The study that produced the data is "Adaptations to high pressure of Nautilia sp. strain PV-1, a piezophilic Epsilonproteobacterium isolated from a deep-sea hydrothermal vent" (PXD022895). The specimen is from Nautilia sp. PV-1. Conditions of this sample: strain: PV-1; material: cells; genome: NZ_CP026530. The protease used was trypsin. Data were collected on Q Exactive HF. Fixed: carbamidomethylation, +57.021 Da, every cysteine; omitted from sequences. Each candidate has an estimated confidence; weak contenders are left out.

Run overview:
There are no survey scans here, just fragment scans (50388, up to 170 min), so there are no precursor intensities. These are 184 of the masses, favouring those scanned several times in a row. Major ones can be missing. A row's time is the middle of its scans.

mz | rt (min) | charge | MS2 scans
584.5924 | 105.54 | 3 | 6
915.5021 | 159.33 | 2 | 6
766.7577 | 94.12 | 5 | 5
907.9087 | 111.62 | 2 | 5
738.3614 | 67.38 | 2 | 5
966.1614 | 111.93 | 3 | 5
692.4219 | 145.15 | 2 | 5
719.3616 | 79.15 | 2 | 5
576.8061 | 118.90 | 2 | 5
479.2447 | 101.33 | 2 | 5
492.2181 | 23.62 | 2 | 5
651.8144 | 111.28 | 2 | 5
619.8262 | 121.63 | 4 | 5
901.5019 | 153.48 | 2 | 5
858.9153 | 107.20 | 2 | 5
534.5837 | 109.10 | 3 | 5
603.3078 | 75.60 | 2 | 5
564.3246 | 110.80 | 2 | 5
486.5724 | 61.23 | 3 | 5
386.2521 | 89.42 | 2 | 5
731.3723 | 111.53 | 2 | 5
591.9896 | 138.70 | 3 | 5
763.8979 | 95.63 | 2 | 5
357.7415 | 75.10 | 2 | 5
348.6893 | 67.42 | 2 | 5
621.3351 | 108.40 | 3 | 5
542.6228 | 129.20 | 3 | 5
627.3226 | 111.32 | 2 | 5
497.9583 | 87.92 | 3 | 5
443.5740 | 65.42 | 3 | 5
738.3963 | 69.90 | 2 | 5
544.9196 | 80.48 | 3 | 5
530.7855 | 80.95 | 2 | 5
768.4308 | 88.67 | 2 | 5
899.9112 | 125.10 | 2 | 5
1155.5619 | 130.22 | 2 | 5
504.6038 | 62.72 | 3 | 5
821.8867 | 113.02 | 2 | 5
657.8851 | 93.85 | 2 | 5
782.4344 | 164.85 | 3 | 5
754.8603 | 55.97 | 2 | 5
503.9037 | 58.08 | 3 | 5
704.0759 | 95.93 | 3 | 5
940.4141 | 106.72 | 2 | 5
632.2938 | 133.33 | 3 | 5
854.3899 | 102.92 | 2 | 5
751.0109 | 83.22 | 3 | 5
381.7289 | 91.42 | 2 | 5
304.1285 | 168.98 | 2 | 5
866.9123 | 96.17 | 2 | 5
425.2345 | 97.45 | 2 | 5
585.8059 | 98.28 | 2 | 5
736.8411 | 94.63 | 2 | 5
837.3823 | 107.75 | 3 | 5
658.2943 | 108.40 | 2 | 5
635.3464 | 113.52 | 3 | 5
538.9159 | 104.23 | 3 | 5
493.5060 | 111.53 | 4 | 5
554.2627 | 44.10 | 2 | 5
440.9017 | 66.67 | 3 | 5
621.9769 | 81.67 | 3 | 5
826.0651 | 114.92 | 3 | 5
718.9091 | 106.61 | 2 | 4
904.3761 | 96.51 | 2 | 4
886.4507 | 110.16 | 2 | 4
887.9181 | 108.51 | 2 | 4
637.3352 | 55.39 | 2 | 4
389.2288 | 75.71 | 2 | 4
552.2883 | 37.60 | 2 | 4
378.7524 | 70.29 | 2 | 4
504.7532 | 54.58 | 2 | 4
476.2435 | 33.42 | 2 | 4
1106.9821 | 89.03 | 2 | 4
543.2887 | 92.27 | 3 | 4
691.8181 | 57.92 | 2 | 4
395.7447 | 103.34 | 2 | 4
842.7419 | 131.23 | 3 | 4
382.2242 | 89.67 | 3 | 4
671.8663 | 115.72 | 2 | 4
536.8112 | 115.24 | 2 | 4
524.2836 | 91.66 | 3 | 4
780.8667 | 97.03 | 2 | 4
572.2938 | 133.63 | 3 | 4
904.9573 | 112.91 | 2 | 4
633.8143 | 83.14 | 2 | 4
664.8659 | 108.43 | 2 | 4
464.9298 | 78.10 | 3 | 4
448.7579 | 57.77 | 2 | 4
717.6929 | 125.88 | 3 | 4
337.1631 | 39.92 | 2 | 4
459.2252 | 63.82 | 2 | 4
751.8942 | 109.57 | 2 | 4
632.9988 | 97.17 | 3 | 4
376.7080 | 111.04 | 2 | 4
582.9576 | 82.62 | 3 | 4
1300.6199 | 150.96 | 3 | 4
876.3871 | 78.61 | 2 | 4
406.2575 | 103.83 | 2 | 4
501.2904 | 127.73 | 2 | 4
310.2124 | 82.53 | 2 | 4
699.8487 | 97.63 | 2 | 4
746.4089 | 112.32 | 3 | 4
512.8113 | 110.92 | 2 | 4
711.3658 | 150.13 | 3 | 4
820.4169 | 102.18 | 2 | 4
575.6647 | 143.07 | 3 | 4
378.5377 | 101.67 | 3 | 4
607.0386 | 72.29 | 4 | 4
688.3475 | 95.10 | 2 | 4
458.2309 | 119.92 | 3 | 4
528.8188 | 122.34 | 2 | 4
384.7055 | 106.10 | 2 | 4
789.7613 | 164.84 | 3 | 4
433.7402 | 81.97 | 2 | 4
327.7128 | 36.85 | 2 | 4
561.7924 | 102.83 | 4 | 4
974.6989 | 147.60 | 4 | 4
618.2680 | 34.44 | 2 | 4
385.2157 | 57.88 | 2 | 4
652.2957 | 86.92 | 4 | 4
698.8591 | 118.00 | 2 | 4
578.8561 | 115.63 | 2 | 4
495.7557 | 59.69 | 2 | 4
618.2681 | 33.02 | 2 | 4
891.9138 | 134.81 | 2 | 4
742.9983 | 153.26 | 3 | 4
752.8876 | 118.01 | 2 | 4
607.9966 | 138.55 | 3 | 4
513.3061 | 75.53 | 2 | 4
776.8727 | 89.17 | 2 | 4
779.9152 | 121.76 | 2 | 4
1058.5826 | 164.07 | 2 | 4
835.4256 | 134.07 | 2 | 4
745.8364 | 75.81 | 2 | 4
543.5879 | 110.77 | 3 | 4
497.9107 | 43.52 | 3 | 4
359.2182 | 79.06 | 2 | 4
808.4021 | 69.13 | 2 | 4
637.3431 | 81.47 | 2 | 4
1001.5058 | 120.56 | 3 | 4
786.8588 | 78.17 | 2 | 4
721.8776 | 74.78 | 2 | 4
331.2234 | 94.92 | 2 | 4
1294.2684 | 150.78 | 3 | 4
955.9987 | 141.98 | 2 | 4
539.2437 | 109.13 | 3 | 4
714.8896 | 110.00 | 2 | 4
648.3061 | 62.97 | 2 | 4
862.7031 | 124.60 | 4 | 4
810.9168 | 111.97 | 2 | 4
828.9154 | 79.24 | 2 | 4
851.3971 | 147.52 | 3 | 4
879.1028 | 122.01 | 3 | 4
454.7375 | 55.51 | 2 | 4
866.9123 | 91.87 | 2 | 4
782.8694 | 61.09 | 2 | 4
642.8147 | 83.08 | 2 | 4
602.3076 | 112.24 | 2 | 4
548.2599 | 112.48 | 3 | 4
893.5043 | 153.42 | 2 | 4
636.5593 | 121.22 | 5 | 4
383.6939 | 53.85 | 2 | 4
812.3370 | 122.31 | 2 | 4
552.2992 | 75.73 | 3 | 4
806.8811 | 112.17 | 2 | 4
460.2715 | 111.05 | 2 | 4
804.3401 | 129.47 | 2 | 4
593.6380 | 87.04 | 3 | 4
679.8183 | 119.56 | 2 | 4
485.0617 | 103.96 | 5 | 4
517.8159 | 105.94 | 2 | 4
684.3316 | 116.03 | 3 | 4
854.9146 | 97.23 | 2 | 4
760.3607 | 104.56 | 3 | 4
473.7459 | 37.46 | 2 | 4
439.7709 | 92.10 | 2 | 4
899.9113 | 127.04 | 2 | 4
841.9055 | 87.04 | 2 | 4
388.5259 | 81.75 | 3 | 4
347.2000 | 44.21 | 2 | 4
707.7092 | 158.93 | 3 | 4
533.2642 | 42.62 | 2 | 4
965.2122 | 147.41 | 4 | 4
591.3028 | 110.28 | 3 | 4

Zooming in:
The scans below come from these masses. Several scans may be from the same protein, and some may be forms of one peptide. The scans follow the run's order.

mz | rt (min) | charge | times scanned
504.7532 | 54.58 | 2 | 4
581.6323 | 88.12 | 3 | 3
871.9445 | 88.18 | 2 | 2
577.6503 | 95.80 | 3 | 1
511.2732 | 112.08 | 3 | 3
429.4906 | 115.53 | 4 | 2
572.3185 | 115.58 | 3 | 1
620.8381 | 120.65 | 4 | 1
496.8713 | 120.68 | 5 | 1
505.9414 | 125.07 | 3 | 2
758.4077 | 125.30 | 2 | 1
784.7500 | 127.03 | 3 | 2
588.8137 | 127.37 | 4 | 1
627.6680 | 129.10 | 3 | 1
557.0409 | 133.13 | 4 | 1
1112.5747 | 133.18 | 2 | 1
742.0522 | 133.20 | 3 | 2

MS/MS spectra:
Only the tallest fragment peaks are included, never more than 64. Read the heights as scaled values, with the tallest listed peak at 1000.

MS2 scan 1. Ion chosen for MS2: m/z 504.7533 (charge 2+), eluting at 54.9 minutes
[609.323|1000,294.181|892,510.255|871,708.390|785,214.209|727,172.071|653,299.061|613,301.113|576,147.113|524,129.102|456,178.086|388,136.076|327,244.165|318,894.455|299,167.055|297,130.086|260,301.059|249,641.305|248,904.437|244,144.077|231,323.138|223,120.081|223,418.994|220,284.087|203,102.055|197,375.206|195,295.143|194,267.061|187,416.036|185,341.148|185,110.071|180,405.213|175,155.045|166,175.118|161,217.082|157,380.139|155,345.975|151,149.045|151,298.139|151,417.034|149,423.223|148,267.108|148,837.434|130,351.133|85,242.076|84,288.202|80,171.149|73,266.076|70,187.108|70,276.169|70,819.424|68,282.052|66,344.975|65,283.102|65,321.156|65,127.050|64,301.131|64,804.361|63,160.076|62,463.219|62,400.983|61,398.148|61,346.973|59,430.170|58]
Fragment matches: [(147.11, "y(1)+ +K"), (294.18, "y(2)+ +F"), (423.22, "y(3)+ +E"), (510.26, "y(4)+ +S"), (609.32, "y(5)+ +V"), (708.39, "y(6)+ +V"), (837.43, "y(7)+ +E"), (894.46, "y(8)+ +G"), (172.07, "b(2)+ +NG"), (301.11, "b(3)+ +E"), (129.10, "y(1)-H2O+"), (130.09, "y(1)-NH3+"), (276.17, "y(2)-H2O+"), (405.21, "y(3)-H2O+"), (819.42, "y(7)-H2O+"), (155.05, "b(2)-NH3+"), (283.10, "b(3)-H2O+"), (284.09, "b(3)-NH3+"), (144.08, "a(2)+"), (187.11, "VS internal"), (217.08, "SE internal"), (463.22, "VSEF internal"), (102.06, "immonium E"), (120.08, "immonium F")]
Top hit: NGEVVSEFK (99%)
Source protein: Aconitate hydratase B (acnB, B9L6J0, Nautilia profundicola)

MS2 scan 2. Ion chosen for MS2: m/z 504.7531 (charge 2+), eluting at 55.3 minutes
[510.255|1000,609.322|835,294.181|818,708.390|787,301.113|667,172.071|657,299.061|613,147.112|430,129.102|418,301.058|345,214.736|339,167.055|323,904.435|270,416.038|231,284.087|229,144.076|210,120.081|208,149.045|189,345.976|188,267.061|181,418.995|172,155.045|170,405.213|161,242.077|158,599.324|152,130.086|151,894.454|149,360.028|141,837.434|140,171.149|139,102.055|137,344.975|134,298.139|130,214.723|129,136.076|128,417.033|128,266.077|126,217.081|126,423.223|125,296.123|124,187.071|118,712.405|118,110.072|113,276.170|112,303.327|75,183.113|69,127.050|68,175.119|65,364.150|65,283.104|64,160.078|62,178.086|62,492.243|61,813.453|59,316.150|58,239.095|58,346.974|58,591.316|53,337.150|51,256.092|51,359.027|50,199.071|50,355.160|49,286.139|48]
The same precursor as scan 1 and at about the same time. Shared peaks include that scan's y(1)+, y(2)+, y(3)+, y(4)+, y(5)+, y(6)+, y(7)+ and y(8)+.
Fragment matches: [(147.11, "y(1)+ +K"), (294.18, "y(2)+ +F"), (423.22, "y(3)+ +E"), (510.26, "y(4)+ +S"), (609.32, "y(5)+ +V"), (708.39, "y(6)+ +V"), (837.43, "y(7)+ +E"), (894.45, "y(8)+ +G"), (172.07, "b(2)+ +NG"), (301.11, "b(3)+ +E"), (129.10, "y(1)-H2O+"), (130.09, "y(1)-NH3+"), (276.17, "y(2)-H2O+"), (405.21, "y(3)-H2O+"), (492.24, "y(4)-H2O+"), (591.32, "y(5)-H2O+"), (155.05, "b(2)-NH3+"), (283.10, "b(3)-H2O+"), (284.09, "b(3)-NH3+"), (144.08, "a(2)+"), (187.07, "GE internal"), (199.07, "SE-H2O internal"), (217.08, "SE internal"), (286.14, "GEV internal"), (298.14, "VSE-H2O internal"), (316.15, "VSE internal"), (364.15, "SEF internal"), (102.06, "immonium E"), (120.08, "immonium F")]
Top hit: NGEVVSEFK (99%)
Source protein: Aconitate hydratase B (acnB, B9L6J0, Nautilia profundicola)

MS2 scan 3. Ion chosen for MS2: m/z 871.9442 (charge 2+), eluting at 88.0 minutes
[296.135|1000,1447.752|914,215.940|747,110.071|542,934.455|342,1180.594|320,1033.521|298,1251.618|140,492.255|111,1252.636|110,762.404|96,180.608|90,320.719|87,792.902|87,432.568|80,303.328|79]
Fragment matches: [(762.40, "y(8)+"), (934.46, "y(10)+ +GD"), (1033.52, "y(11)+ +V"), (1180.59, "y(12)+ +F"), (1251.62, "y(13)+ +A"), (1447.75, "y(15)+ +PV"), (792.90, "y(16)++ +H"), (296.14, "b(3)+ +TGH"), (492.26, "b(5)+ +PV"), (110.07, "immonium H")]
Top hit: TGHPVAFVGDVVGTGSSR (90%)
Source protein: Aconitate hydratase B (acnB, B9L6J0, Nautilia profundicola)

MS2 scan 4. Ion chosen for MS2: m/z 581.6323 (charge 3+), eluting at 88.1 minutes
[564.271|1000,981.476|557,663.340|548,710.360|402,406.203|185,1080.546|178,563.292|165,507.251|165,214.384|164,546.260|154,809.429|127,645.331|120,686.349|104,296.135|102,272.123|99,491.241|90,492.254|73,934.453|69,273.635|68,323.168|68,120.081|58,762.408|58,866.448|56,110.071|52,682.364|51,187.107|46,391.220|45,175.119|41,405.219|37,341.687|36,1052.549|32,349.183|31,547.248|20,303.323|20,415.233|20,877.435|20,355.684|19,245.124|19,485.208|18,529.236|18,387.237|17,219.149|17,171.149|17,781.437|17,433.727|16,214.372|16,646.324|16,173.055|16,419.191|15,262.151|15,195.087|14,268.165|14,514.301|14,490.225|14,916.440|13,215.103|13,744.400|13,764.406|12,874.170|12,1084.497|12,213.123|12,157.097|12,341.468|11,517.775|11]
Same neutral mass as scan 3, at another charge and at about the same time. Shared peaks include that scan's b(3)+, b(5)+, y(8)+ and y(10)+.
Fragment matches: [(175.12, "y(1)+ +R"), (262.15, "y(2)+ +S"), (349.18, "y(3)+ +S"), (406.20, "y(4)+ +G"), (507.25, "y(5)+ +T"), (564.27, "y(6)+ +G"), (663.34, "y(7)+ +V"), (762.41, "y(8)+ +V"), (877.44, "y(9)+ +D"), (934.45, "y(10)+ +G"), (296.14, "b(3)+ +TGH"), (492.25, "b(5)+ +PV"), (563.29, "b(6)+ +A"), (710.36, "b(7)+ +F"), (355.68, "b(7)++"), (809.43, "b(8)+ +V"), (405.22, "b(8)++"), (866.45, "b(9)+ +G"), (433.73, "b(9)++"), (981.48, "b(10)+ +D"), (491.24, "b(10)++"), (1080.55, "b(11)+ +V"), (245.12, "y(2)-NH3+"), (490.23, "y(5)-NH3+"), (546.26, "y(6)-H2O+"), (547.25, "y(6)-NH3+"), (273.64, "y(6)-H2O++"), (645.33, "y(7)-H2O+"), (323.17, "y(7)-H2O++"), (744.40, "y(8)-H2O+"), (916.44, "y(10)-H2O+"), (682.36, "a(7)+"), (781.44, "a(8)+"), (1052.55, "a(11)+"), (157.10, "VG internal"), (173.06, "GD internal"), (187.11, "DV-CO internal"), (195.09, "GH internal"), (215.10, "DV internal"), (268.17, "PVA internal"), (272.12, "VGD internal"), (415.23, "PVAF internal"), (419.19, "FVGD internal"), (514.30, "PVAFV internal"), (110.07, "immonium H"), (120.08, "immonium F")]
Top hit: TGHPVAFVGDVVGTGSSR (99%)
Source protein: Aconitate hydratase B (acnB, B9L6J0, Nautilia profundicola)

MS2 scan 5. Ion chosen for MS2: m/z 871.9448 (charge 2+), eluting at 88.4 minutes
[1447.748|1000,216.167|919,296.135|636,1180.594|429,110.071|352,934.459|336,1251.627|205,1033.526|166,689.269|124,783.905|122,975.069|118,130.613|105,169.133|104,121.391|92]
The same precursor as scan 3 and at about the same time. Shared peaks include scan 3's b(3)+, y(10)+, y(11)+, y(12)+, y(13)+ and y(15)+.
Fragment matches: [(934.46, "y(10)+"), (1033.53, "y(11)+ +V"), (1180.59, "y(12)+ +F"), (1251.63, "y(13)+ +A"), (1447.75, "y(15)+ +PV"), (296.14, "b(3)+ +TGH"), (783.91, "y(16)-H2O++"), (110.07, "immonium H")]
Top hit: TGHPVAFVGDVVGTGSSR (90%)
Source protein: Aconitate hydratase B (acnB, B9L6J0, Nautilia profundicola)

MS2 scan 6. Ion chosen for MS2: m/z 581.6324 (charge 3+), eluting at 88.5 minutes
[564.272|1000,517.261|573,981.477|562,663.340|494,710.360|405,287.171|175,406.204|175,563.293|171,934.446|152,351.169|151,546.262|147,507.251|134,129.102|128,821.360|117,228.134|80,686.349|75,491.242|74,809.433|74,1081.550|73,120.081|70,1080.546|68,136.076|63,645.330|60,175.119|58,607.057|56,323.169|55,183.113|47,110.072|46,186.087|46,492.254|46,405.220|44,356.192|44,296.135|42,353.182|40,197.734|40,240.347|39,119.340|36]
The same precursor as scan 4 and at about the same time. The peaks in common include that scan's b(10)+, b(10)++, b(11)+, y(1)+, y(4)+, y(5)+, y(6)+ and y(7)+.
Fragment matches: [(175.12, "y(1)+ +R"), (406.20, "y(4)+ +GSS"), (507.25, "y(5)+ +T"), (564.27, "y(6)+ +G"), (663.34, "y(7)+ +V"), (517.26, "y(11)++"), (296.14, "b(3)+ +TGH"), (492.25, "b(5)+ +PV"), (563.29, "b(6)+ +A"), (710.36, "b(7)+ +F"), (809.43, "b(8)+ +V"), (405.22, "b(8)++"), (981.48, "b(10)+ +GD"), (491.24, "b(10)++"), (1080.55, "b(11)+ +V"), (546.26, "y(6)-H2O+"), (645.33, "y(7)-H2O+"), (323.17, "y(7)-H2O++"), (110.07, "immonium H"), (120.08, "immonium F"), (1081.55, "b(11)+ isotope")]
Top hit: TGHPVAFVGDVVGTGSSR (99%)
Source protein: Aconitate hydratase B (acnB, B9L6J0, Nautilia profundicola)

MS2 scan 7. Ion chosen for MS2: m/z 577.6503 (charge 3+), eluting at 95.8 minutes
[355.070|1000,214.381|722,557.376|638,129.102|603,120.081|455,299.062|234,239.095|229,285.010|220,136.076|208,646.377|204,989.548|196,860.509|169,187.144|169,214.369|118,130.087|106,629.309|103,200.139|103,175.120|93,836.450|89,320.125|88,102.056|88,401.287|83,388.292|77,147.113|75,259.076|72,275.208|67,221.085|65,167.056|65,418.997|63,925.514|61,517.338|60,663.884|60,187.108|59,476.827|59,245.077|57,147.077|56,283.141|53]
Fragment matches: [(147.11, "y(1)+ +K"), (275.21, "y(2)+ +K"), (388.29, "y(3)+ +L"), (517.34, "y(4)+ +E"), (646.38, "y(5)+ +E"), (860.51, "y(7)+ +TI"), (989.55, "y(8)+ +E"), (200.14, "b(2)+ +AK"), (629.31, "b(6)+"), (129.10, "y(1)-H2O+"), (130.09, "y(1)-NH3+"), (102.06, "immonium E")]
Top hit: AKM(+15.99)PNALETIEELKK (99%)
Source protein: Aconitate hydratase B (acnB, B9L6J0, Nautilia profundicola)

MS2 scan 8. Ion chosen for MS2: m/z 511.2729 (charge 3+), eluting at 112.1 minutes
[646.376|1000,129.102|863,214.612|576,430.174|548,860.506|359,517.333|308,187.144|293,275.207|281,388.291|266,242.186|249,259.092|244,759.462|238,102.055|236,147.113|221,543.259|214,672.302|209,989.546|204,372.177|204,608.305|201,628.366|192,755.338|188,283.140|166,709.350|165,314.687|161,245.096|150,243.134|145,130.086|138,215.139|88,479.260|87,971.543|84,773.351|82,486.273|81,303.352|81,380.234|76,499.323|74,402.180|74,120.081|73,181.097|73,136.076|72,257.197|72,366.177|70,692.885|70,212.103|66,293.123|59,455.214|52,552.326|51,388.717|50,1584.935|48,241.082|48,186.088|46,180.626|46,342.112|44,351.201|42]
Compared with scan 7, this peptide measures about 199.13 Da lighter. The peaks in common include scan 7's y(1)+, y(2)+, y(3)+, y(4)+, y(5)+, y(7)+ and y(8)+. Shifted by that mass: scan 7's b(6)+ to 430.17 (b(4)+ here).
Fragment matches: [(147.11, "y(1)+ +K"), (275.21, "y(2)+ +K"), (388.29, "y(3)+ +L"), (517.33, "y(4)+ +E"), (646.38, "y(5)+ +E"), (759.46, "y(6)+ +I"), (380.23, "y(6)++"), (860.51, "y(7)+ +T"), (989.55, "y(8)+ +E"), (692.89, "y(12)++"), (245.10, "b(2)+ +M(+15.99)P"), (430.17, "b(4)+ +NA"), (543.26, "b(5)+ +L"), (672.30, "b(6)+ +E"), (773.35, "b(7)+ +T"), (129.10, "y(1)-H2O+"), (130.09, "y(1)-NH3+"), (257.20, "y(2)-H2O+"), (499.32, "y(4)-H2O+"), (628.37, "y(5)-H2O+"), (314.69, "y(5)-H2O++"), (971.54, "y(8)-H2O+"), (486.27, "y(8)-H2O++"), (181.10, "b(2)-CH4SO+"), (342.11, "b(3)-NH3+"), (366.18, "b(4)-CH4SO+"), (479.26, "b(5)-CH4SO+"), (608.31, "b(6)-CH4SO+"), (709.35, "b(7)-CH4SO+"), (755.34, "b(7)-H2O+"), (402.18, "a(4)+"), (186.09, "NA internal"), (187.14, "TI-CO internal"), (212.10, "PN internal"), (215.14, "TI internal"), (241.08, "EE-H2O internal"), (242.19, "LK internal"), (243.13, "LE internal"), (259.09, "EE internal"), (283.14, "PNA internal"), (372.18, "IEE internal"), (102.06, "immonium E")]
Top hit: M(+15.99)PNALETIEELKK (99%)
Source protein: Aconitate hydratase B (acnB, B9L6J0, Nautilia profundicola)

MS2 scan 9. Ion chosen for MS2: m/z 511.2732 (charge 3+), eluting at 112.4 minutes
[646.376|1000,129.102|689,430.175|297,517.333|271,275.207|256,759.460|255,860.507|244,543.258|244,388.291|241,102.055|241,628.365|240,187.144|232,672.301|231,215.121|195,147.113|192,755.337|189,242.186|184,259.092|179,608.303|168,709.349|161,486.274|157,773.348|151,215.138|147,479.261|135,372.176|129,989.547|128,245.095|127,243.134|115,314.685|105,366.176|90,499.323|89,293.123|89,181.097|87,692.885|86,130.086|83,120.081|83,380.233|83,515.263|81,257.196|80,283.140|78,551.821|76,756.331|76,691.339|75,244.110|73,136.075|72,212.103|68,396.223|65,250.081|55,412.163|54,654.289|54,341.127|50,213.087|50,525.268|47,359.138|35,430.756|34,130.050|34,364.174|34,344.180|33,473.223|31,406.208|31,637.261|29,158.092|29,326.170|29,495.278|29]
The same precursor as scan 8 and at about the same time. Shared peaks include scan 8's y(3)+, y(4)+, y(5)+, y(6)+, y(6)++, y(7)+, y(8)+ and y(12)++.
Fragment matches: [(147.11, "y(1)+ +K"), (275.21, "y(2)+ +K"), (388.29, "y(3)+ +L"), (517.33, "y(4)+ +E"), (646.38, "y(5)+ +E"), (759.46, "y(6)+ +I"), (380.23, "y(6)++"), (860.51, "y(7)+ +T"), (430.76, "y(7)++"), (989.55, "y(8)+ +E"), (495.28, "y(8)++"), (551.82, "y(9)++ +L"), (692.89, "y(12)++ +PNA"), (245.10, "b(2)+ +M(+15.99)P"), (359.14, "b(3)+ +N"), (430.18, "b(4)+ +A"), (543.26, "b(5)+ +L"), (672.30, "b(6)+ +E"), (773.35, "b(7)+ +T"), (129.10, "y(1)-H2O+"), (130.09, "y(1)-NH3+"), (257.20, "y(2)-H2O+"), (499.32, "y(4)-H2O+"), (628.37, "y(5)-H2O+"), (314.69, "y(5)-H2O++"), (486.27, "y(8)-H2O++"), (181.10, "b(2)-CH4SO+"), (341.13, "b(3)-H2O+"), (366.18, "b(4)-CH4SO+"), (412.16, "b(4)-H2O+"), (479.26, "b(5)-CH4SO+"), (608.30, "b(6)-CH4SO+"), (654.29, "b(6)-H2O+"), (709.35, "b(7)-CH4SO+"), (755.34, "b(7)-H2O+"), (515.26, "a(5)+"), (187.14, "TI-CO internal"), (212.10, "PN internal"), (215.14, "TI internal"), (242.19, "LK internal"), (243.13, "LE internal"), (259.09, "EE internal"), (283.14, "PNA internal"), (326.17, "LET-H2O internal"), (344.18, "LET internal"), (372.18, "IEE internal"), (396.22, "PNAL internal"), (473.22, "ETIE internal"), (525.27, "PNALE internal"), (102.06, "immonium E")]
Top hit: M(+15.99)PNALETIEELKK (99%)
Source protein: Aconitate hydratase B (acnB, B9L6J0, Nautilia profundicola)

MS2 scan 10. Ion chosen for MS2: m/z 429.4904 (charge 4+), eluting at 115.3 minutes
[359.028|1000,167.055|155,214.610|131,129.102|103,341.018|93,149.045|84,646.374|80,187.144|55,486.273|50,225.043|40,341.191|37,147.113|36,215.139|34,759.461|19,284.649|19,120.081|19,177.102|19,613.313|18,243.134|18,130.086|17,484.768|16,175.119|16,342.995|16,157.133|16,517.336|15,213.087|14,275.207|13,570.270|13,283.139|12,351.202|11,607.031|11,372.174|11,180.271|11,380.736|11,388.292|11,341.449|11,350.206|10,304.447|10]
Relative to scan 7, the neutral mass is about 16.00 Da lighter. The peaks in common include scan 7's y(1)+, y(2)+, y(3)+, y(4)+ and y(5)+. Shifted by that mass: scan 7's b(6)+ to 613.31.
Fragment matches: [(147.11, "y(1)+ +K"), (275.21, "y(2)+ +K"), (388.29, "y(3)+ +L"), (517.34, "y(4)+ +E"), (646.37, "y(5)+ +E"), (759.46, "y(6)+ +I"), (613.31, "b(6)+"), (129.10, "y(1)-H2O+"), (130.09, "y(1)-NH3+"), (486.27, "y(8)-H2O++")]
Top hit: AKMPNALETIEELKK (90%)
Source protein: Aconitate hydratase B (acnB, B9L6J0, Nautilia profundicola)

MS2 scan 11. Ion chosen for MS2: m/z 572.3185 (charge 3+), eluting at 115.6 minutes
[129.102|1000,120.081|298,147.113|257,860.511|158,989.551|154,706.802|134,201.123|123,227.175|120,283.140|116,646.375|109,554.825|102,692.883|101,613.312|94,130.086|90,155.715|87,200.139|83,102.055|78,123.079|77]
Same neutral mass as scan 10, in a different charge state and at about the same time. Recurring here: scan 10's b(6)+, y(1)+ and y(5)+.
Fragment matches: [(147.11, "y(1)+ +K"), (646.38, "y(5)+"), (860.51, "y(7)+ +TI"), (989.55, "y(8)+ +E"), (692.88, "y(12)++"), (200.14, "b(2)+ +AK"), (613.31, "b(6)+"), (129.10, "y(1)-H2O+"), (130.09, "y(1)-NH3+"), (283.14, "PNA internal"), (102.06, "immonium E")]
Top hit: AKMPNALETIEELKK (99%)
Source protein: Aconitate hydratase B (acnB, B9L6J0, Nautilia profundicola)

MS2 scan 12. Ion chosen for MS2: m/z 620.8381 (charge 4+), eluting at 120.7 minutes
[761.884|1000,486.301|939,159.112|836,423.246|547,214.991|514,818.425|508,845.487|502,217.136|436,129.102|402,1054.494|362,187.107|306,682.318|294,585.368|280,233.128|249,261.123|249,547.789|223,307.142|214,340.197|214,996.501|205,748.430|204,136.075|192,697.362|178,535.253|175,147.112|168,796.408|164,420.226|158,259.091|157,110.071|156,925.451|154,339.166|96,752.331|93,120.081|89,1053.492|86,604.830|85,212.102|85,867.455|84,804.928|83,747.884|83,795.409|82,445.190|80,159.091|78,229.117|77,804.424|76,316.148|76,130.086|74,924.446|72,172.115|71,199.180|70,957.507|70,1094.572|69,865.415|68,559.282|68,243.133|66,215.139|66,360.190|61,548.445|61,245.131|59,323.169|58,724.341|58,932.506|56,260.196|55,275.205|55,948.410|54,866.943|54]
Fragment matches: [(147.11, "y(1)+ +K"), (275.21, "y(2)+ +K"), (486.30, "y(4)+ +PN"), (585.37, "y(5)+ +V"), (748.43, "y(6)+ +Y"), (845.49, "y(7)+ +P"), (423.25, "y(7)++"), (559.28, "b(6)+"), (957.51, "b(9)+ +VIW"), (1094.57, "b(10)+ +H"), (547.79, "b(10)++"), (697.36, "b(13)++ +IGE"), (761.88, "b(14)++ +E"), (818.43, "b(15)++ +I"), (129.10, "y(1)-H2O+"), (130.09, "y(1)-NH3+"), (340.20, "b(4)-H2O+"), (212.10, "PN internal"), (215.14, "EI-CO internal"), (233.13, "PY-CO internal"), (243.13, "EI internal"), (259.09, "EE internal"), (261.12, "PY internal"), (360.19, "PYV internal"), (110.07, "immonium H"), (136.08, "immonium Y"), (159.09, "immonium W")]
Top hit: KSAANSVIWHIGEEIPYVPNKK (99%)
Source protein: Aconitate hydratase B (acnB, B9L6J0, Nautilia profundicola)
Probable second peptide in the scan: SVEEIFDICK (2+), giving b(2)+ 187.11, y(2)+ 307.14, b(3)+ 316.15, y(3)+ 420.23, b(4)+ 445.19, y(4)+ 535.25, y(5)+ 682.32, y(6)+ 795.41, y(7)+ 924.45, y(8)+ 1053.49

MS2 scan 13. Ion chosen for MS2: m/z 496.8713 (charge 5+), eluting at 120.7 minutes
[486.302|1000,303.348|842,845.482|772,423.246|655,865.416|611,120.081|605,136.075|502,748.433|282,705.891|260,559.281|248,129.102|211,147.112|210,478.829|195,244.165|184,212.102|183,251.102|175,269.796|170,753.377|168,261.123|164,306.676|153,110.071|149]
The same neutral mass as scan 12, at another charge and at about the same time. The peaks in common include that scan's b(6)+, y(1)+, y(4)+, y(6)+, y(7)+ and y(7)++.
Fragment matches: [(147.11, "y(1)+ +K"), (486.30, "y(4)+ +PNK"), (748.43, "y(6)+ +YV"), (845.48, "y(7)+ +P"), (423.25, "y(7)++"), (559.28, "b(6)+"), (129.10, "y(1)-H2O+"), (753.38, "b(14)-NH3++"), (212.10, "PN internal"), (261.12, "PY internal"), (110.07, "immonium H"), (136.08, "immonium Y")]
Top hit: KSAANSVIWHIGEEIPYVPNKK (60%) or anything else (40%)
Source protein: Aconitate hydratase B (acnB, B9L6J0, Nautilia profundicola), if the peptide is right

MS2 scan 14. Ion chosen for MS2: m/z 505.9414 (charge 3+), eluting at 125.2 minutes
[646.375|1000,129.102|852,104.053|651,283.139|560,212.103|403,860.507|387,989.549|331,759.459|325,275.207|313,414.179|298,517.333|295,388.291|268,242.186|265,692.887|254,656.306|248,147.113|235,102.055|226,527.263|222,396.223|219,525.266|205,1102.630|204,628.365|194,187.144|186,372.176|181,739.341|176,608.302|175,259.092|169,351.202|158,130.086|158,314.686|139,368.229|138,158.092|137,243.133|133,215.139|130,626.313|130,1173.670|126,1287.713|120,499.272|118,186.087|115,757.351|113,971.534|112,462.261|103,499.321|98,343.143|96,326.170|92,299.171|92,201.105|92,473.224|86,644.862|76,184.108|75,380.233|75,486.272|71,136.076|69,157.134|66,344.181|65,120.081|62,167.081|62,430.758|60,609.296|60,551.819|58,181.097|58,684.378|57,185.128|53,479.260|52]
Relative to scan 8, this peptide measures about 15.99 Da lighter. The peaks in common include scan 8's y(3)+, y(4)+, y(5)+, y(6)+, y(6)++, y(7)+, y(8)+ and y(12)++. Moved by the same mass: scan 8's b(4)+ to 414.18, b(5)+ to 527.26, b(6)+ to 656.31, b(7)+ to 757.35.
Fragment matches: [(147.11, "y(1)+ +K"), (275.21, "y(2)+ +K"), (388.29, "y(3)+ +L"), (517.33, "y(4)+ +E"), (646.38, "y(5)+ +E"), (759.46, "y(6)+ +I"), (380.23, "y(6)++"), (860.51, "y(7)+ +T"), (430.76, "y(7)++"), (989.55, "y(8)+ +E"), (1102.63, "y(9)+ +L"), (551.82, "y(9)++"), (1173.67, "y(10)+ +A"), (1287.71, "y(11)+ +N"), (692.89, "y(12)++ +P"), (462.26, "y(12)+++"), (343.14, "b(3)+ +MPN"), (414.18, "b(4)+ +A"), (527.26, "b(5)+ +L"), (656.31, "b(6)+ +E"), (757.35, "b(7)+ +T"), (129.10, "y(1)-H2O+"), (130.09, "y(1)-NH3+"), (499.32, "y(4)-H2O+"), (628.37, "y(5)-H2O+"), (314.69, "y(5)-H2O++"), (971.53, "y(8)-H2O+"), (486.27, "y(8)-H2O++"), (684.38, "y(12)-NH3++"), (739.34, "b(7)-H2O+"), (201.11, "a(2)+"), (499.27, "a(5)+"), (157.13, "AL-CO internal"), (158.09, "NA-CO internal"), (184.11, "PN-CO internal"), (185.13, "AL internal"), (186.09, "NA internal"), (187.14, "TI-CO internal"), (212.10, "PN internal"), (215.14, "TI internal"), (242.19, "LK internal"), (243.13, "LE internal"), (259.09, "EE internal"), (283.14, "PNA internal"), (299.17, "NAL internal"), (326.17, "LET-H2O internal"), (344.18, "LET internal"), (372.18, "IEE internal"), (396.22, "PNAL internal"), (473.22, "ETIE internal"), (525.27, "PNALE internal"), (626.31, "PNALET internal"), (102.06, "immonium E"), (104.05, "immonium M")]
Top hit: MPNALETIEELKK (99%)
Source protein: Aconitate hydratase B (acnB, B9L6J0, Nautilia profundicola)

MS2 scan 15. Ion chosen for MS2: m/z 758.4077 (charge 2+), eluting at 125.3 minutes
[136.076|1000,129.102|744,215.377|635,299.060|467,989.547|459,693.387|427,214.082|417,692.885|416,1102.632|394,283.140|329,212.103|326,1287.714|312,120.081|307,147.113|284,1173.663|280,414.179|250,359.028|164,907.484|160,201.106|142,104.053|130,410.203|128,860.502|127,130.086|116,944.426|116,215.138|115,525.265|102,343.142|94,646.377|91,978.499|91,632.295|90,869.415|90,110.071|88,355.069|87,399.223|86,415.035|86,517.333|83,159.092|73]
The same neutral mass as scan 14, in a different charge state and at about the same time. The peaks in common include scan 14's y(4)+, y(5)+, y(7)+, y(8)+, y(9)+, y(10)+, y(11)+ and y(12)++.
Fragment matches: [(147.11, "y(1)+ +K"), (517.33, "y(4)+ +ELK"), (646.38, "y(5)+ +E"), (860.50, "y(7)+ +TI"), (989.55, "y(8)+ +E"), (1102.63, "y(9)+ +L"), (1173.66, "y(10)+ +A"), (1287.71, "y(11)+ +N"), (692.89, "y(12)++ +P"), (343.14, "b(3)+ +MPN"), (414.18, "b(4)+ +A"), (129.10, "y(1)-H2O+"), (130.09, "y(1)-NH3+"), (201.11, "a(2)+"), (283.14, "PNA internal"), (525.27, "PNALE internal"), (104.05, "immonium M"), (693.39, "y(12)++ isotope")]
Top hit: MPNALETIEELKK (99%)
Source protein: Aconitate hydratase B (acnB, B9L6J0, Nautilia profundicola)

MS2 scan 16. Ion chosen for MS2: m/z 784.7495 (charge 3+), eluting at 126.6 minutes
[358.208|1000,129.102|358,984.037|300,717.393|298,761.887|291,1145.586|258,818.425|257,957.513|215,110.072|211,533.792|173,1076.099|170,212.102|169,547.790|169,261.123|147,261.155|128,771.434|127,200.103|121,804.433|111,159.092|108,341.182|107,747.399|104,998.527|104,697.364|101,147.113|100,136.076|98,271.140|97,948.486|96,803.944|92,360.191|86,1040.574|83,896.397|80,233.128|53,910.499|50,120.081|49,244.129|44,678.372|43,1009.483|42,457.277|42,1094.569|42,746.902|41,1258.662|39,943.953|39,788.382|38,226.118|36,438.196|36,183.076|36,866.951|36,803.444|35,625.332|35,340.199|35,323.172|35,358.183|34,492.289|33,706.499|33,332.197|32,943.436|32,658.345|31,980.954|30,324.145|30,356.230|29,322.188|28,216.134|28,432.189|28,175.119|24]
Relative to scan 12, the neutral mass is about 128.10 Da lighter. Shared peaks include that scan's b(9)+, b(10)+, b(10)++, b(13)++, b(14)++, b(15)++ and y(1)+. Moved by the same mass: scan 12's y(5)+ to 457.28 (y(4)+ here), y(7)+ to 717.39 (y(6)+ here).
Fragment matches: [(147.11, "y(1)+ +K"), (261.16, "y(2)+ +N"), (457.28, "y(4)+ +VP"), (717.39, "y(6)+ +PY"), (1145.59, "y(10)+"), (1258.66, "y(11)+ +I"), (216.13, "b(2)+ +KS"), (358.21, "b(4)+ +AA"), (658.35, "b(7)+ +NSV"), (771.43, "b(8)+ +I"), (957.51, "b(9)+ +W"), (1094.57, "b(10)+ +H"), (547.79, "b(10)++"), (697.36, "b(13)++ +IGE"), (761.89, "b(14)++ +E"), (818.43, "b(15)++ +I"), (866.95, "b(16)++ +P"), (948.49, "b(17)++ +Y"), (129.10, "y(1)-H2O+"), (244.13, "y(2)-NH3+"), (340.20, "b(4)-H2O+"), (341.18, "b(4)-NH3+"), (271.14, "b(6)-H2O++"), (212.10, "PN internal"), (233.13, "PY-CO internal"), (261.12, "PY internal"), (324.15, "WH internal"), (360.19, "PYV internal"), (110.07, "immonium H"), (136.08, "immonium Y"), (159.09, "immonium W")]
Top hit: KSAANSVIWHIGEEIPYVPNK (99%)
Source protein: Aconitate hydratase B (acnB, B9L6J0, Nautilia profundicola)

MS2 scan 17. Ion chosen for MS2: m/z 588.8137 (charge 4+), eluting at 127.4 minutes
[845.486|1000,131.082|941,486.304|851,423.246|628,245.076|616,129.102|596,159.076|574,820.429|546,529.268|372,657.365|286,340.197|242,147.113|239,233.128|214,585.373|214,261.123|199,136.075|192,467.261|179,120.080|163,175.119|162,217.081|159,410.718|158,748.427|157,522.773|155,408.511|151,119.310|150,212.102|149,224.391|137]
Relative to scan 12, the neutral mass is about 128.10 Da lighter. Shared peaks include scan 12's y(1)+, y(4)+, y(5)+, y(6)+, y(7)+ and y(7)++.
Fragment matches: [(147.11, "y(1)+ +K"), (486.30, "y(4)+ +PNK"), (585.37, "y(5)+ +V"), (748.43, "y(6)+ +Y"), (845.49, "y(7)+ +P"), (423.25, "y(7)++"), (159.08, "b(2)+ +SA"), (129.10, "y(1)-H2O+"), (212.10, "b(3)-H2O+"), (131.08, "a(2)+"), (233.13, "PY-CO internal"), (261.12, "PY internal"), (340.20, "PNK internal"), (136.08, "immonium Y")]
Top hit: SAANSVIWHIGEEIPYVPNKK (90%)
Source protein: Aconitate hydratase B (acnB, B9L6J0, Nautilia profundicola)

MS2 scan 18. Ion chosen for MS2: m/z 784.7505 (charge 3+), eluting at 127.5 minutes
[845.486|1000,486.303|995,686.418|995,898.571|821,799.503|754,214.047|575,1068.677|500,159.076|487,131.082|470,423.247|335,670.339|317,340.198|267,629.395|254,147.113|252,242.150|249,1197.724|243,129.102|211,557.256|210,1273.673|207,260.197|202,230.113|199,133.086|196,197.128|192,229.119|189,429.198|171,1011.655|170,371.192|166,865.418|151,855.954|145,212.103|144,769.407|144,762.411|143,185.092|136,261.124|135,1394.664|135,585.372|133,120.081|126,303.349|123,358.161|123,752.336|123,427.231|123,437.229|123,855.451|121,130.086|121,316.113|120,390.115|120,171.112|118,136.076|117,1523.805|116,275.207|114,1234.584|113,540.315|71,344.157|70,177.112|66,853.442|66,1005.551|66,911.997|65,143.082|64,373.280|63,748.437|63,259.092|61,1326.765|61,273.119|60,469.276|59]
The same neutral mass as scan 17, at another charge and at about the same time. Shared peaks include scan 17's b(2)+, y(1)+, y(4)+, y(5)+, y(6)+, y(7)+ and y(7)++.
Fragment matches: [(147.11, "y(1)+ +K"), (275.21, "y(2)+ +K"), (486.30, "y(4)+ +PN"), (585.37, "y(5)+ +V"), (748.44, "y(6)+ +Y"), (845.49, "y(7)+ +P"), (423.25, "y(7)++"), (1273.67, "y(11)+"), (1523.81, "y(13)+ +HI"), (762.41, "y(13)++"), (855.45, "y(14)++ +W"), (912.00, "y(15)++ +I"), (159.08, "b(2)+ +SA"), (230.11, "b(3)+ +A"), (344.16, "b(4)+ +N"), (1394.66, "b(13)+"), (129.10, "y(1)-H2O+"), (130.09, "y(1)-NH3+"), (469.28, "y(4)-NH3+"), (212.10, "b(3)-H2O+"), (131.08, "a(2)+"), (273.12, "ANS internal"), (316.11, "GEE internal"), (340.20, "PNK internal"), (429.20, "IGEE internal"), (437.23, "IWH internal"), (136.08, "immonium Y"), (855.95, "y(14)++ isotope")]
Top hit: SAANSVIWHIGEEIPYVPNKK (99%)
Source protein: Aconitate hydratase B (acnB, B9L6J0, Nautilia profundicola)

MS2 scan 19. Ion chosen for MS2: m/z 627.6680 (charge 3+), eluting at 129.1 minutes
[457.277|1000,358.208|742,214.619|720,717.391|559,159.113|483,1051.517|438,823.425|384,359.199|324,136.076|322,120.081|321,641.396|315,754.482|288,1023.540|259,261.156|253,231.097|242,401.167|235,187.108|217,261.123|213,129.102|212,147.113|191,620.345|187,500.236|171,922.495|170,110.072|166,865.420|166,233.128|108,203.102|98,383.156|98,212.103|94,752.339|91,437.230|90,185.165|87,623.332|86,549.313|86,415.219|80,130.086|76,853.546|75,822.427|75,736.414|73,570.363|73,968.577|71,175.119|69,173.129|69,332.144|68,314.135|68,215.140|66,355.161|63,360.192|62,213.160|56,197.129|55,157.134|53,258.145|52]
Against scan 16, this peptide measures about 471.24 Da lighter. The peaks in common include scan 16's y(1)+, y(2)+, y(4)+ and y(6)+. Moved by the same mass: that scan's b(10)+ to 623.33 (b(5)+ here).
Fragment matches: [(147.11, "y(1)+ +K"), (261.16, "y(2)+ +N"), (358.21, "y(3)+ +P"), (457.28, "y(4)+ +V"), (620.35, "y(5)+ +Y"), (717.39, "y(6)+ +P"), (359.20, "y(6)++"), (187.11, "b(2)+ +SV"), (623.33, "b(5)+ +IWH"), (736.41, "b(6)+ +I"), (1051.52, "b(9)+ +GEE"), (129.10, "y(1)-H2O+"), (130.09, "y(1)-NH3+"), (159.11, "a(2)+"), (185.17, "VI-CO internal"), (197.13, "VP internal"), (212.10, "PN internal"), (213.16, "VI internal"), (233.13, "PY-CO internal"), (261.12, "PY internal"), (360.19, "PYV internal"), (437.23, "IWH internal"), (110.07, "immonium H"), (136.08, "immonium Y")]
Top hit: SVIWHIGEEIPYVPNK (99%)
Source protein: Aconitate hydratase B (acnB, B9L6J0, Nautilia profundicola)

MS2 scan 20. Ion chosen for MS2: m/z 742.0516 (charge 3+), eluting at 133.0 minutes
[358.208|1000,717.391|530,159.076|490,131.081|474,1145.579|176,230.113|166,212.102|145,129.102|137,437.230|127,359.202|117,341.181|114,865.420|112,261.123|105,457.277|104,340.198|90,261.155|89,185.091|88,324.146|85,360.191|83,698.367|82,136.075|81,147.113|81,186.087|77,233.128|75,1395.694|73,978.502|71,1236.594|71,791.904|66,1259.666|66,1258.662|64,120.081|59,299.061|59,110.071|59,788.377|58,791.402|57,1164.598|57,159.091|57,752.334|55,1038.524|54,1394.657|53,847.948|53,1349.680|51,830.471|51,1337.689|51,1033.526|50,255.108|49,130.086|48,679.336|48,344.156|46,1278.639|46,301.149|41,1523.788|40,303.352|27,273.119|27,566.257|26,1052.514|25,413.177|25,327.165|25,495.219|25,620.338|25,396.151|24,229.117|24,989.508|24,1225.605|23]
Against scan 17, the neutral mass is about 128.09 Da lighter. The peaks in common include scan 17's b(2)+ and y(1)+. Shifted by that mass, divided by the ion's charge: scan 17's y(4)+ to 358.21 (y(3)+ here), y(5)+ to 457.28 (y(4)+ here), y(6)+ to 620.34 (y(5)+ here), y(7)+ to 717.39 (y(6)+ here), y(7)++ to 359.20 (y(6)++ here).
Fragment matches: [(147.11, "y(1)+ +K"), (261.16, "y(2)+ +N"), (131.08, "y(2)++"), (358.21, "y(3)+ +P"), (457.28, "y(4)+ +V"), (620.34, "y(5)+ +Y"), (717.39, "y(6)+ +P"), (359.20, "y(6)++"), (830.47, "y(7)+ +I"), (1145.58, "y(10)+ +GEE"), (1258.66, "y(11)+ +I"), (698.37, "y(12)++ +H"), (791.40, "y(13)++ +W"), (847.95, "y(14)++ +I"), (1033.53, "y(18)++"), (159.08, "b(2)+ +SA"), (230.11, "b(3)+ +A"), (344.16, "b(4)+ +N"), (1394.66, "b(13)+"), (129.10, "y(1)-H2O+"), (130.09, "y(1)-NH3+"), (340.20, "y(3)-H2O+"), (341.18, "y(3)-NH3+"), (989.51, "y(17)-NH3++"), (212.10, "b(3)-H2O+"), (413.18, "b(5)-H2O+"), (186.09, "AN internal"), (233.13, "PY-CO internal"), (255.11, "ANS-H2O internal"), (261.12, "PY internal"), (273.12, "ANS internal"), (301.15, "NSV internal"), (324.15, "WH internal"), (360.19, "PYV internal"), (437.23, "IWH internal"), (110.07, "immonium H"), (136.08, "immonium Y"), (159.09, "immonium W"), (791.90, "y(13)++ isotope"), (1259.67, "y(11)+ isotope")]
Top hit: SAANSVIWHIGEEIPYVPNK (99%)
Source protein: Aconitate hydratase B (acnB, B9L6J0, Nautilia profundicola)

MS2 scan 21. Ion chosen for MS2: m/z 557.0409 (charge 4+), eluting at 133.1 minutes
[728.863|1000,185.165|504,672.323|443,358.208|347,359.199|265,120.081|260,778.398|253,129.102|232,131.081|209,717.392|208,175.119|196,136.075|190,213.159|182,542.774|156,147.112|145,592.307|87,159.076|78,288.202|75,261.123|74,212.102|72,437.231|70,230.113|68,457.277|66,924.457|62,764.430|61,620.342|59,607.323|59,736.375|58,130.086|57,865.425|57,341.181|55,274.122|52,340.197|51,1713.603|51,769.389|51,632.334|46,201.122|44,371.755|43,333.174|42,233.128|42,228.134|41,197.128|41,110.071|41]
Fragment matches: [(147.11, "y(1)+ +K"), (131.08, "y(2)++ +N"), (358.21, "y(3)+ +P"), (457.28, "y(4)+ +V"), (620.34, "y(5)+ +Y"), (717.39, "y(6)+ +P"), (359.20, "y(6)++"), (159.08, "b(2)+ +SA"), (230.11, "b(3)+ +A"), (129.10, "y(1)-H2O+"), (130.09, "y(1)-NH3+"), (340.20, "y(3)-H2O+"), (341.18, "y(3)-NH3+"), (212.10, "b(3)-H2O+"), (437.23, "IWH internal"), (110.07, "immonium H"), (136.08, "immonium Y")]
Top hit: SAANSVIWHIGEEIPYVPNK picked at isotope +1 (90%)
Source protein: Aconitate hydratase B (acnB, B9L6J0, Nautilia profundicola)

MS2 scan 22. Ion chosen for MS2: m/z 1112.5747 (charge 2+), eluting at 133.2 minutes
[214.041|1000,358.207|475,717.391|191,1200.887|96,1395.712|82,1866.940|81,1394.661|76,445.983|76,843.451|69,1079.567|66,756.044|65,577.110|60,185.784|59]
The same neutral mass as scan 20, at another charge and at about the same time. Shared peaks include that scan's b(13)+, y(3)+ and y(6)+.
Fragment matches: [(358.21, "y(3)+ +PNK"), (717.39, "y(6)+ +PYV"), (1395.71, "y(12)+"), (1079.57, "b(10)+"), (1394.66, "b(13)+ +GEE"), (1866.94, "b(17)+")]
Top hit: SAANSVIWHIGEEIPYVPNK (90%)
Source protein: Aconitate hydratase B (acnB, B9L6J0, Nautilia profundicola)

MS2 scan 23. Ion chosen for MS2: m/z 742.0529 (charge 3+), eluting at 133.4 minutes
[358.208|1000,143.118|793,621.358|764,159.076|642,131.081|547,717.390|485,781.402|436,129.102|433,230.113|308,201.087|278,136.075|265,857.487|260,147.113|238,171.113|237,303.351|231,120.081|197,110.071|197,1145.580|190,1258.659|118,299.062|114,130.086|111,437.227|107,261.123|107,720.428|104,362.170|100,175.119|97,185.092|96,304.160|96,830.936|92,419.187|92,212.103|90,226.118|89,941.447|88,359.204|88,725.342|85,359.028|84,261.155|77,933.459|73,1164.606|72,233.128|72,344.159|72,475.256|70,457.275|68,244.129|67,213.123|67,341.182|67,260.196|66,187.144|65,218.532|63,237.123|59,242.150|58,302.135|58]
The same precursor as scan 20 and at about the same time. Recurring here: scan 20's y(1)+, y(2)+, y(2)++, y(3)+, y(4)+, y(6)+, y(10)+ and y(11)+.
Fragment matches: [(147.11, "y(1)+ +K"), (261.16, "y(2)+ +N"), (131.08, "y(2)++"), (358.21, "y(3)+ +P"), (457.28, "y(4)+ +V"), (717.39, "y(6)+ +PY"), (1145.58, "y(10)+"), (1258.66, "y(11)+ +I"), (159.08, "b(2)+ +SA"), (230.11, "b(3)+ +A"), (344.16, "b(4)+ +N"), (129.10, "y(1)-H2O+"), (130.09, "y(1)-NH3+"), (244.13, "y(2)-NH3+"), (341.18, "y(3)-NH3+"), (212.10, "b(3)-H2O+"), (143.12, "IG-CO internal"), (171.11, "IG internal"), (233.13, "PY-CO internal"), (261.12, "PY internal"), (437.23, "IWH internal"), (110.07, "immonium H"), (136.08, "immonium Y")]
Top hit: SAANSVIWHIGEEIPYVPNK (99%)
Source protein: Aconitate hydratase B (acnB, B9L6J0, Nautilia profundicola)

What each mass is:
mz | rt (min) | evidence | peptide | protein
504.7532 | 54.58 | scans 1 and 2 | NGEVVSEFK | acnB
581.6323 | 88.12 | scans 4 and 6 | TGHPVAFVGDVVGTGSSR | acnB
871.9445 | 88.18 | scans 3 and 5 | TGHPVAFVGDVVGTGSSR | acnB
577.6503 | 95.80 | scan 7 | AKM(+15.99)PNALETIEELKK | acnB
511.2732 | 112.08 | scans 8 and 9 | M(+15.99)PNALETIEELKK | acnB
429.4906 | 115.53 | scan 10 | AKMPNALETIEELKK | acnB
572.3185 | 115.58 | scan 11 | AKMPNALETIEELKK | acnB
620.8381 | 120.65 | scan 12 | KSAANSVIWHIGEEIPYVPNKK | acnB
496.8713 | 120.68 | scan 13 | KSAANSVIWHIGEEIPYVPNKK (uncertain) | acnB, if the peptide is right
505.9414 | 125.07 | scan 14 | MPNALETIEELKK | acnB
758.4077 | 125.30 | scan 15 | MPNALETIEELKK | acnB
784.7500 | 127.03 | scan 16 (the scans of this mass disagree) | KSAANSVIWHIGEEIPYVPNK | acnB
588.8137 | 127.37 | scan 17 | SAANSVIWHIGEEIPYVPNKK | acnB
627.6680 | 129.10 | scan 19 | SVIWHIGEEIPYVPNK | acnB
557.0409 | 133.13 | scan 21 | SAANSVIWHIGEEIPYVPNK picked at isotope +1 | acnB
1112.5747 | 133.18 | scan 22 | SAANSVIWHIGEEIPYVPNK | acnB
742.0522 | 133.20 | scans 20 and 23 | SAANSVIWHIGEEIPYVPNK | acnB

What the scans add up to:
- Scans 1, 2, 3, 4, 5, 6, 7, 8, 9, 10, 11, 12, 14, 15, 16, 17, 18, 19, 20, 21, 22 and 23: 9 peptides of Aconitate hydratase B (acnB, B9L6J0, Nautilia profundicola). These scans cover residues 208-262 and 313-321 of its 864 residues. Scan 13 may belong here too.